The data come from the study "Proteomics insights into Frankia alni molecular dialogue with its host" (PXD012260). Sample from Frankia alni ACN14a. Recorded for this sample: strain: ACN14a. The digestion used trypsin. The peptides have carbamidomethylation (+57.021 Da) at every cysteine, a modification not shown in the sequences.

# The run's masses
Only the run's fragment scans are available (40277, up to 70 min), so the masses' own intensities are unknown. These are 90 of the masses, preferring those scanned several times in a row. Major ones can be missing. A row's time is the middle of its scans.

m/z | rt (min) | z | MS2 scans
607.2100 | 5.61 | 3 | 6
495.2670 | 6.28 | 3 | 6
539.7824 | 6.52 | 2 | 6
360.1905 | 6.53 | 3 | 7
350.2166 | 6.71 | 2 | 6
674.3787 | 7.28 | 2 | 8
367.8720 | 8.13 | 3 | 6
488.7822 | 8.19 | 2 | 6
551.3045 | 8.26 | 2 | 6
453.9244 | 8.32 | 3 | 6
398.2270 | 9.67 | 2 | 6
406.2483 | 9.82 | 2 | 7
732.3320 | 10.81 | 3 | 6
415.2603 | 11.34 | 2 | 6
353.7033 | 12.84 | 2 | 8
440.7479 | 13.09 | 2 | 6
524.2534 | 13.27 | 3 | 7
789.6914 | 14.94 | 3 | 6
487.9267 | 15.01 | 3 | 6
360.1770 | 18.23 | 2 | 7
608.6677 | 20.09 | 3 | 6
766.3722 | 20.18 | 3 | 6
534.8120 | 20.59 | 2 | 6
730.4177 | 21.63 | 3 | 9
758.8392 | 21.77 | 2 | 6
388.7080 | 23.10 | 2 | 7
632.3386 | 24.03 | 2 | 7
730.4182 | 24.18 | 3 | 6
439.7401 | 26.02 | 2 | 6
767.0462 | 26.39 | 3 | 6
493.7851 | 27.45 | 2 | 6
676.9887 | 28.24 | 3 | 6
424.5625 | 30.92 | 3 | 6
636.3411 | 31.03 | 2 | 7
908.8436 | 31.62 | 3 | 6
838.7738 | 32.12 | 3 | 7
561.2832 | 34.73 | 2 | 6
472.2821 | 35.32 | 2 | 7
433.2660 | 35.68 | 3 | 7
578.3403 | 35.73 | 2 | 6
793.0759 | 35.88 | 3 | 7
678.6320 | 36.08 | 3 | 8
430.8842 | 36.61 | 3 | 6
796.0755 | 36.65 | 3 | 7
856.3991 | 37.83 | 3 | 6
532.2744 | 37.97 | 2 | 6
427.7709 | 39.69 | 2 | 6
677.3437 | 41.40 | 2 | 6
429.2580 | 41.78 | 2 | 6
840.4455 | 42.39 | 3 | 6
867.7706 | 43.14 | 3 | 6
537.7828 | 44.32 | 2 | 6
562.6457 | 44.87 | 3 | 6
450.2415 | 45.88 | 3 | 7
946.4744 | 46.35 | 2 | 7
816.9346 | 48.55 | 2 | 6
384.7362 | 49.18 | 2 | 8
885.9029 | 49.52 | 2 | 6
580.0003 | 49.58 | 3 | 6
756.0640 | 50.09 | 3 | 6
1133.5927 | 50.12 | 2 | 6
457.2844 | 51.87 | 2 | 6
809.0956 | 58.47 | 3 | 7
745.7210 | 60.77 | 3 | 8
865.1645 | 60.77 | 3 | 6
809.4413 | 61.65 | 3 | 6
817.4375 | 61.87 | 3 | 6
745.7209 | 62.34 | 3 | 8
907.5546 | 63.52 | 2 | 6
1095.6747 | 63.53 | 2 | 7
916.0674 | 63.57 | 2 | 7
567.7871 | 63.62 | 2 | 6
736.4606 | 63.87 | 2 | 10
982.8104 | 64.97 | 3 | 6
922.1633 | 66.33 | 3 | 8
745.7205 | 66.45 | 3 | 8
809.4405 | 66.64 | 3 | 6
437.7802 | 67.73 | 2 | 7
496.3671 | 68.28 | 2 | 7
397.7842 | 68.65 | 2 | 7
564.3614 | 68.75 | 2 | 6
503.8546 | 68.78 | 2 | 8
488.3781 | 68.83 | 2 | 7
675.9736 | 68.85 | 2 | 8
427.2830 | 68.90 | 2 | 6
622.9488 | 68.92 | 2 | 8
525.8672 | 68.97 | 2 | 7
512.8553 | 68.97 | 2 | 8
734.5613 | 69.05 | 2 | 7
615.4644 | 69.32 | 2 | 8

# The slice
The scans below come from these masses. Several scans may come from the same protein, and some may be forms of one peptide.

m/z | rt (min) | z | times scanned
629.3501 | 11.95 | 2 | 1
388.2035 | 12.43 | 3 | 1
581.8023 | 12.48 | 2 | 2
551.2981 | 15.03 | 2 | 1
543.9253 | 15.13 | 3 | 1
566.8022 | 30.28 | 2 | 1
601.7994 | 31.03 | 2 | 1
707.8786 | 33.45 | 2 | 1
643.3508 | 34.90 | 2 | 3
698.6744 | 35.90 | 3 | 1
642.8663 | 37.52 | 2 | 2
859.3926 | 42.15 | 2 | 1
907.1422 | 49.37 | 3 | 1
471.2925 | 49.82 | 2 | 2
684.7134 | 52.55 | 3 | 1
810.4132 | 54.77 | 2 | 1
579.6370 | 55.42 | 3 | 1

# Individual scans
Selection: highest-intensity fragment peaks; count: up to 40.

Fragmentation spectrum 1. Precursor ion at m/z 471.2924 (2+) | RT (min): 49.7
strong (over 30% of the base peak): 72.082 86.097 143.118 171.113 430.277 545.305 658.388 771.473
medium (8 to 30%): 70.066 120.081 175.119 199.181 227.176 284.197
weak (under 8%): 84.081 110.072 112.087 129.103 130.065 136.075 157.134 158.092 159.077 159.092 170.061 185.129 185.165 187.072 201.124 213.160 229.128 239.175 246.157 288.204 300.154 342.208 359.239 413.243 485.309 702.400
Peak identities: 175.12: y1, 246.16: y2, 359.24: y3, 430.28: y4, 545.31: y5, 658.39: y6, 771.47: y7, 171.11: b2, 284.20: b3, 158.09: y1-NH3, 229.13: y2-NH3, 143.12: a2, 157.13: int AL-CO, 159.08: int DA-CO, 185.13: int AL, 185.17: int VL-CO, 187.07: int DA, 199.18: int LL-CO, 213.16: int VL, 227.18: int LL, 300.15: int LDA, 413.24: int LLDA, 72.08: immonium V, 86.10: immonium L/I, 112.09: immonium R-NH3
Sequence: AVLLDALAR (confidence 0.99)
From: Alcohol dehydrogenase, zinc-dependent (FRAAL3758, Q0RJB1)

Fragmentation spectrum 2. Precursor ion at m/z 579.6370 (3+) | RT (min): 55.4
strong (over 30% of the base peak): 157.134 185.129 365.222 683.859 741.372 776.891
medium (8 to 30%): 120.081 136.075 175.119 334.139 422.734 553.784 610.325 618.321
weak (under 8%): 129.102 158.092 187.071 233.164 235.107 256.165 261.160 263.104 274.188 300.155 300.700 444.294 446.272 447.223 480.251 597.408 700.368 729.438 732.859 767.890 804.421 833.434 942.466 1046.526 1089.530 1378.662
Peak identities: 175.12: y1, 274.19: y2, 444.29: y4, 300.70: y5²⁺, 729.44: y6, 365.22: y6²⁺, 422.73: y7²⁺, 480.25: y8²⁺, 553.78: y9²⁺, 610.33: y10²⁺, 683.86: y11²⁺, 741.37: y12²⁺, 776.89: y13²⁺, 833.43: y14²⁺, 185.13: b2, 256.17: b3, 158.09: y1-NH3, 942.47: y8-NH3, 1089.53: y9-NH3, 732.86: y12-NH3²⁺, 767.89: y13-H2O²⁺, 157.13: a2, 187.07: int AD, 233.16: int FL-CO, 235.11: int DF-CO, 261.16: int FL, 263.10: int DF, 300.16: int LAD, 334.14: int ADF, 447.22: int LADF, 120.08: immonium F
Sequence: ALADFLFDDERAVVR (confidence 0.99)
From: Chaperone protein ClpB (clpB, Q0RBC0)

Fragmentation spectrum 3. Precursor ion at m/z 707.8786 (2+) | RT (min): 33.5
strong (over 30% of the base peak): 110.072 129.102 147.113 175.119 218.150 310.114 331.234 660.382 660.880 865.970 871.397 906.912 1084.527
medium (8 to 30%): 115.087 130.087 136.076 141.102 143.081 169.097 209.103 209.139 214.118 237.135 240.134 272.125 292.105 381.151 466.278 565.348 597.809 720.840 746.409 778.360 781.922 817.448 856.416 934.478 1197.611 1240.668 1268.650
Peak identities: 147.11: y1, 218.15: y2, 331.23: y3, 143.08: b2, 272.13: b3, 856.42: b8, 1084.53: b10, 1197.61: b11, 1268.65: b12, 129.10: y1-H2O, 130.09: y1-NH3, 115.09: a2
Sequence: AAELAERDLDLAK (confidence 0.99)
From: Chaperone protein ClpB (clpB, Q0RBC0)

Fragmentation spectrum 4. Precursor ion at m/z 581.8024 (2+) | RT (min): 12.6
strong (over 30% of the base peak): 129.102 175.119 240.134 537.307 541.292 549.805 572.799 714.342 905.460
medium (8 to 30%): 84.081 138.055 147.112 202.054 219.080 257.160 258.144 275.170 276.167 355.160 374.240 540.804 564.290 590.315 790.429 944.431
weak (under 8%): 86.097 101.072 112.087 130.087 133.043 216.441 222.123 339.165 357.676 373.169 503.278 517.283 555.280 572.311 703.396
Peak identities: 147.11: y1, 275.17: y2, 374.24: y3, 503.28: y4, 590.32: y5, 703.40: y6, 790.43: y7, 905.46: y8, 517.28: y9²⁺, 258.14: b2, 373.17: b3, 129.10: y1-H2O, 130.09: y1-NH3, 257.16: y2-H2O, 572.31: y5-H2O, 240.13: b2-H2O, 355.16: b3-H2O, 555.28: b5-H2O, 572.80: precursor-H2O²⁺, 84.08: immonium K-NH3, 86.10: immonium L/I, 101.07: immonium Q
Sequence: EKDSISEVQK (confidence 0.99)
From: Chaperone protein ClpB (clpB, Q0RBC0)

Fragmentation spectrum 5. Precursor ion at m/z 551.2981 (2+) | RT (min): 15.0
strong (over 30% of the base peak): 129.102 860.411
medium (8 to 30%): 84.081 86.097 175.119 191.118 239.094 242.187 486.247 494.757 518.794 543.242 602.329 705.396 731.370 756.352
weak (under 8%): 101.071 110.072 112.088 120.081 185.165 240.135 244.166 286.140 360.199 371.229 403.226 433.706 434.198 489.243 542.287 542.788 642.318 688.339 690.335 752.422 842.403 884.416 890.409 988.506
Peak identities: 175.12: y1, 360.20: y3, 489.24: y4, 602.33: y5, 731.37: y6, 860.41: y7, 988.51: y8, 494.76: y8²⁺, 242.19: b2, 371.23: b3, 842.40: y7-H2O, 486.25: y8-NH3²⁺, 542.79: precursor-NH3²⁺, 84.08: immonium K-NH3, 86.10: immonium L/I, 112.09: immonium R-NH3
Sequence: IKEELENAR (confidence 0.99)
From: Chaperone protein ClpB (clpB, Q0RBC0)

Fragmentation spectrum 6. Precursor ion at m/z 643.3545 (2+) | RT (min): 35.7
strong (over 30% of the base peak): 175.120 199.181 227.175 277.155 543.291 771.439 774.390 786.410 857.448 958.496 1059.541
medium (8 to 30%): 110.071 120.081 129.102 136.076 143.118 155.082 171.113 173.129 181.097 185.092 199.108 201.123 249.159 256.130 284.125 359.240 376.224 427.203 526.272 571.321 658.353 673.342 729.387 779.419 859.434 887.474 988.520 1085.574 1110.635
Peak identities: 175.12: y1, 359.24: y3, 571.32: y5, 658.35: y6, 729.39: y7, 786.41: y8, 857.45: y9, 958.50: y10, 1059.54: y11, 227.18: b2, 199.18: a2, 185.09: int SP, 256.13: int ASP, 284.13: int PDA
Sequence: ILTTAGASPDALR (confidence 0.90)
From: Chaperone protein ClpB (clpB, Q0RBC0)

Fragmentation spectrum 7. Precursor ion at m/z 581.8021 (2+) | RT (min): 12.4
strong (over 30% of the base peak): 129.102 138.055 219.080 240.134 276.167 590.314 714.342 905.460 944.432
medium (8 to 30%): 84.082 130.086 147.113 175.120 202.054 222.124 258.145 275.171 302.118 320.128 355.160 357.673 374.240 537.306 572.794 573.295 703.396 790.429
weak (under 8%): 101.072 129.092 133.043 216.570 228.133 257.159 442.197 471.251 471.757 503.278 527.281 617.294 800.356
Same precursor as scan 4 and at about the same time. The peaks in common include scan 4's y1, y2, y3, y4, y5, y6, y7 and y8.
Peak identities: 147.11: y1, 275.17: y2, 374.24: y3, 503.28: y4, 590.31: y5, 703.40: y6, 790.43: y7, 905.46: y8, 258.15: b2, 129.10: y1-H2O, 130.09: y1-NH3, 257.16: y2-H2O, 240.13: b2-H2O, 355.16: b3-H2O, 442.20: b4-H2O, 572.79: precursor-H2O²⁺, 84.08: immonium K-NH3, 101.07: immonium Q
Sequence: EKDSISEVQK (confidence 0.99)
From: Chaperone protein ClpB (clpB, Q0RBC0)

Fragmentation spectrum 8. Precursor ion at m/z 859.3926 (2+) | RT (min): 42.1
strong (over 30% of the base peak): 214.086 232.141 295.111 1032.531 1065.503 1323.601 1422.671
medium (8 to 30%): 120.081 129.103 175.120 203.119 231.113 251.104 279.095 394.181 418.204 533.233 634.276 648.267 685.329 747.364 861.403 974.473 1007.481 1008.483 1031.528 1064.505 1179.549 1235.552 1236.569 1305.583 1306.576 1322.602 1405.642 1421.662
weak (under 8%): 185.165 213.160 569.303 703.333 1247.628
Peak identities: no ion series assigned
Sequence: not identified

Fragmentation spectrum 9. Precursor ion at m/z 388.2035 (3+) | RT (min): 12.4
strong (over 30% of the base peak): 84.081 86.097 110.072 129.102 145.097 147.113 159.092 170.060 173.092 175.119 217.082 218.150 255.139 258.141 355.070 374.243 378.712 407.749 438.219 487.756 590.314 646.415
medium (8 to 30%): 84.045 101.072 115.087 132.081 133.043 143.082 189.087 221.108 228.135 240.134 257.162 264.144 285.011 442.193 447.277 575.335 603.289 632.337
Same neutral mass as scan 7, in a different charge state and at about the same time. Recurring here: that scan's b2, y1, y3 and y5.
Peak identities: 147.11: y1, 374.24: y3, 590.31: y5, 258.14: b2, 129.10: y1-H2O, 257.16: y2-H2O, 240.13: b2-H2O, 442.19: b4-H2O, 84.05: immonium E-H2O, 84.08: immonium K-NH3, 86.10: immonium L/I, 101.07: immonium Q
Sequence: EKDSISEVQK (confidence 0.90)
From: Chaperone protein ClpB (clpB, Q0RBC0)

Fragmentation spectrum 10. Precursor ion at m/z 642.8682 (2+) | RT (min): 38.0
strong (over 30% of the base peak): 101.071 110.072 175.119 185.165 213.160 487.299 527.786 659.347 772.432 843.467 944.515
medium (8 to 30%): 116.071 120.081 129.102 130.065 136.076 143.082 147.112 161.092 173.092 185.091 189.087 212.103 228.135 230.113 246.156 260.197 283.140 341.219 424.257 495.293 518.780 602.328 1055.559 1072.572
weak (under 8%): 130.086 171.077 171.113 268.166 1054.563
Peak identities: 175.12: y1, 246.16: y2, 487.30: y4, 602.33: y5, 659.35: y6, 772.43: y7, 843.47: y8, 944.52: y9, 1072.57: y10, 213.16: b2, 341.22: b3, 1054.56: y10-H2O, 527.79: y10-H2O²⁺, 424.26: b4-H2O, 495.29: b5-H2O, 185.17: a2, 171.11: int IG, 173.09: int TA, 212.10: int QT-H2O, 228.14: int VQ, 230.11: int QT, 101.07: immonium Q
Sequence: LVQTAIGDQLAR (confidence 0.99)
From: Chaperone protein ClpB (clpB, Q0RBC0)

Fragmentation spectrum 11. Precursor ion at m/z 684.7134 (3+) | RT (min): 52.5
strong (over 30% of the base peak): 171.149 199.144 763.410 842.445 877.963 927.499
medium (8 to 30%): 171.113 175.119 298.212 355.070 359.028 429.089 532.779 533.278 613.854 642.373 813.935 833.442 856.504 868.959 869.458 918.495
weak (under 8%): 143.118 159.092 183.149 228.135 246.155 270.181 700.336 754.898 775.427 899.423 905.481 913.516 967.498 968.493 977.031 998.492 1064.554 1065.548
Peak identities: 175.12: y1, 246.16: y2, 642.37: y5, 856.50: y7, 613.85: y10²⁺, 763.41: y13²⁺, 813.94: y14²⁺, 842.45: y15²⁺, 877.96: y16²⁺, 927.50: y17²⁺, 977.03: y18²⁺, 199.14: b2, 298.21: b3, 754.90: y13-NH3²⁺, 833.44: y15-H2O²⁺, 868.96: y16-H2O²⁺, 869.46: y16-NH3²⁺, 918.50: y17-H2O²⁺, 171.15: a2, 143.12: int VA-CO, 171.11: int VA, 228.14: int VAG, 270.18: int VVA, 159.09: immonium W
Sequence: VVVAGTPSDRVDLTPLWAR (confidence 0.99)
From: Alcohol dehydrogenase, zinc-dependent (FRAAL3758, Q0RJB1)

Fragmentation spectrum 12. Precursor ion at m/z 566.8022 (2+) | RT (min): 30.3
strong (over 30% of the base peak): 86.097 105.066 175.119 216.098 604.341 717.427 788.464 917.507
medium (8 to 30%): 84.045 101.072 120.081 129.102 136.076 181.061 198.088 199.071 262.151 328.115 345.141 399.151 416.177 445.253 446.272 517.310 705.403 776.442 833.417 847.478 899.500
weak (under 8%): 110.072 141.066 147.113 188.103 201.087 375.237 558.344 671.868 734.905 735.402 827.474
Peak identities: 175.12: y1, 262.15: y2, 375.24: y3, 446.27: y4, 517.31: y5, 604.34: y6, 717.43: y7, 788.46: y8, 917.51: y9, 216.10: b2, 345.14: b3, 416.18: b4, 899.50: y9-H2O, 198.09: b2-H2O, 199.07: b2-NH3, 328.12: b3-NH3, 399.15: b4-NH3, 188.10: a2, 201.09: int EA, 84.05: immonium E-H2O, 86.10: immonium L/I, 101.07: immonium Q
Sequence: SQEALSAAISR (confidence 0.99)
From: Chaperone protein ClpB (clpB, Q0RBC0)
Further peaks fit a co-eluting peptide: GTQAAFIAQAR, charge 2, m/z 567.31; its peaks: 445.25: y4, 705.40: y6, 776.44: y7, 847.48: y8

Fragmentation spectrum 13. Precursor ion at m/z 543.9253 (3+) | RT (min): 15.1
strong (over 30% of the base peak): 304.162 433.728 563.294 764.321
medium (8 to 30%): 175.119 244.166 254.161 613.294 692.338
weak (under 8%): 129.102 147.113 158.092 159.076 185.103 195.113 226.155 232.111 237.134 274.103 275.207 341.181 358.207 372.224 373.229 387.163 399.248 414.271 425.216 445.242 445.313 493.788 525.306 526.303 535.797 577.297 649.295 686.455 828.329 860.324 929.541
Peak identities: 175.12: y1, 304.16: y2, 613.29: y5, 433.73: y7²⁺, 649.30: b5, 764.32: b6, 158.09: y1-NH3, 425.22: y7-NH3²⁺, 195.11: int PP, 254.16: int PR, 387.16: int DRD, 563.29: int PRPPD, 692.34: int PRPPDE
Sequence: YVDRDDPRPPDER (confidence 0.90)
From: Alcohol dehydrogenase, zinc-dependent (FRAAL3758, Q0RJB1)

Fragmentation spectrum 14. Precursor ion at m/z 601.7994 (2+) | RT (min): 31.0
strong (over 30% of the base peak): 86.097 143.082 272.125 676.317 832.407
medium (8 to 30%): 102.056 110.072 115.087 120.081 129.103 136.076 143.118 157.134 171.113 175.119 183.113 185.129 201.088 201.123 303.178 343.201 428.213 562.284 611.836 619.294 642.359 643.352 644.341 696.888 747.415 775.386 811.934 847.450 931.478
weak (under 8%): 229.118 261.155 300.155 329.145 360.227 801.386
Peak identities: 175.12: y1, 619.29: y6, 676.32: y7, 775.39: y8, 832.41: y9, 931.48: y10, 143.08: b2, 272.13: b3, 428.21: b5, 115.09: a2, 201.09: int AE, 201.12: int EV-CO, 229.12: int EV, 300.16: int AEV, 102.06: immonium E
Sequence: AAEVGVGGGGWSR (confidence 0.99)
From: Alcohol dehydrogenase, zinc-dependent (FRAAL3758, Q0RJB1)

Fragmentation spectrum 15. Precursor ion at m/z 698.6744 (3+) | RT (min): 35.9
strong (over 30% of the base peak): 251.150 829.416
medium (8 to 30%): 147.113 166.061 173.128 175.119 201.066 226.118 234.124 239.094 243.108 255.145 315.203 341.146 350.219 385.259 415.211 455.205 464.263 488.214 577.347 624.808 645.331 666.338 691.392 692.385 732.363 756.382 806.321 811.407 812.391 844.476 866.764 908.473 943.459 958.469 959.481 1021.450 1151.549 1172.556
Peak identities: 175.12: y1, 806.32: y7, 1021.45: y9, 756.38: b6, 958.47: b8
Sequence: RLEIEDMALSKENDDASR at M+2 (confidence 0.85)
From: Chaperone protein ClpB (clpB, Q0RBC0)

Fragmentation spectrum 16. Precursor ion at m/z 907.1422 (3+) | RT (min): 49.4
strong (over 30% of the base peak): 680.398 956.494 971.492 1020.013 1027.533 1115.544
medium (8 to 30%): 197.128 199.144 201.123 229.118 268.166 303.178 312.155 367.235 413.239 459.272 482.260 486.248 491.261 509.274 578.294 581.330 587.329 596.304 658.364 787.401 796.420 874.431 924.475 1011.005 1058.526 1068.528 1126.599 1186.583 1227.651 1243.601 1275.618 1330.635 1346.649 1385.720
Peak identities: 303.18: y3, 459.27: y5, 587.33: y7, 658.36: y8, 787.40: y9, 874.43: y10, 971.49: y11, 486.25: y11²⁺, 1058.53: y12, 1115.54: y13, 1186.58: y14, 1243.60: y15, 1330.64: y16, 1020.01: y24²⁺, 199.14: b2, 413.24: b4, 680.40: b7, 1011.01: y24-H2O²⁺, 197.13: int PV, 201.12: int SL, 268.17: int PVA, 312.16: int VDP, 509.27: int PPAGSV
Sequence: VVVDPVAPPAGSVSLSGAGSPSEAGAGVGAR at M+1 (confidence 0.98)
From: Alcohol dehydrogenase, zinc-dependent (FRAAL3758, Q0RJB1)

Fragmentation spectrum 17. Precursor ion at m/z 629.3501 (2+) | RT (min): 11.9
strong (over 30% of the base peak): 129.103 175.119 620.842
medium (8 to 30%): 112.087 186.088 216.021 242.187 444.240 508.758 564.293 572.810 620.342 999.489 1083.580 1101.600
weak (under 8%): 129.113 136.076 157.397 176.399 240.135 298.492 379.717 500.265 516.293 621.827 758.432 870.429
Compared with scan 5, the neutral mass is about 156.10 Da heavier. Recurring here: that scan's b2 and y1. Moved by the same mass, divided by the ion's charge: that scan's y3 to 516.29 (y4 here), y5 to 758.43 (y6 here), y8²⁺ to 572.81 (y9²⁺ here).
Peak identities: 175.12: y1, 516.29: y4, 758.43: y6, 379.72: y6²⁺, 444.24: y7²⁺, 508.76: y8²⁺, 572.81: y9²⁺, 242.19: b2, 500.27: b4, 1083.58: b9, 870.43: y7-NH3, 999.49: y8-NH3, 564.29: y9-NH3²⁺, 620.34: precursor-H2O²⁺, 620.84: precursor-NH3²⁺, 186.09: int NA, 112.09: immonium R-NH3, 129.11: immonium R
Sequence: IKEELENARR (confidence 0.95)
From: Chaperone protein ClpB (clpB, Q0RBC0)

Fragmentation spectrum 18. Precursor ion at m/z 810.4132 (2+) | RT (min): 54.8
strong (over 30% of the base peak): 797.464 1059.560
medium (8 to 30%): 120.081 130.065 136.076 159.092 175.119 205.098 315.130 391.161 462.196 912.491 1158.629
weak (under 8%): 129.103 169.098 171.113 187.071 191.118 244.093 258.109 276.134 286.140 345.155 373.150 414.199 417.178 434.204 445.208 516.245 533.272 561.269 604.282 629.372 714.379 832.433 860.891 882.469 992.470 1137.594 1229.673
Peak identities: 175.12: y1, 629.37: y7, 797.46: y9, 912.49: y10, 1059.56: y11, 1158.63: y12, 1229.67: y13, 205.10: b2, 276.13: b3, 391.16: b4, 462.20: b5, 561.27: b6, 373.15: b4-H2O, 434.20: a5, 533.27: a6, 169.10: int PA, 171.11: int AV, 187.07: int AD, 244.09: int GAD, 258.11: int ADA, 286.14: int DAV, 315.13: int GADA, 120.08: immonium F
Sequence: FGADAVFDPAGAVAGVR (confidence 0.99)
From: Alcohol dehydrogenase, zinc-dependent (FRAAL3758, Q0RJB1)

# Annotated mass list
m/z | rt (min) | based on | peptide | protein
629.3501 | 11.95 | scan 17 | IKEELENARR | clpB
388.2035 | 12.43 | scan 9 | EKDSISEVQK | clpB
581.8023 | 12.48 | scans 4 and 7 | EKDSISEVQK | clpB
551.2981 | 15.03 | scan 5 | IKEELENAR | clpB
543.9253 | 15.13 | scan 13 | YVDRDDPRPPDER | Alcohol dehydrogenase, zinc-dependent (Q0RJB1)
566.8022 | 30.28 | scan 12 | SQEALSAAISR | clpB
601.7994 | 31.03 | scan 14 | AAEVGVGGGGWSR | Alcohol dehydrogenase, zinc-dependent (Q0RJB1)
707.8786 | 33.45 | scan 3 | AAELAERDLDLAK | clpB
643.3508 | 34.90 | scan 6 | ILTTAGASPDALR | clpB
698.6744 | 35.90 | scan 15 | RLEIEDMALSKENDDASR at M+2 | clpB
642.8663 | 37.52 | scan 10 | LVQTAIGDQLAR | clpB
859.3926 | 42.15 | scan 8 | unassigned | -
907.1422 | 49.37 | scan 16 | VVVDPVAPPAGSVSLSGAGSPSEAGAGVGAR at M+1 | Alcohol dehydrogenase, zinc-dependent (Q0RJB1)
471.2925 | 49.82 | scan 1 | AVLLDALAR | Alcohol dehydrogenase, zinc-dependent (Q0RJB1)
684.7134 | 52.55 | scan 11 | VVVAGTPSDRVDLTPLWAR | Alcohol dehydrogenase, zinc-dependent (Q0RJB1)
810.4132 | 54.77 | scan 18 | FGADAVFDPAGAVAGVR | Alcohol dehydrogenase, zinc-dependent (Q0RJB1)
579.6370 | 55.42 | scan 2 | ALADFLFDDERAVVR | clpB

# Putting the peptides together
- Scans 1, 11, 13, 14, 16 and 18: 6 peptides of Alcohol dehydrogenase, zinc-dependent (FRAAL3758, Q0RJB1). These scans cover residues 35-47, 110-153, 174-182, 239-255 and 302-320 of its 391 residues.
- Scans 2, 3, 4, 5, 6, 7, 9, 10, 12, 15 and 17: 9 peptides of Chaperone protein ClpB (clpB, Q0RBC0). These scans cover residues 10-20, 126-138, 423-440, 467-499, 623-637 and 824-835 of its 872 residues.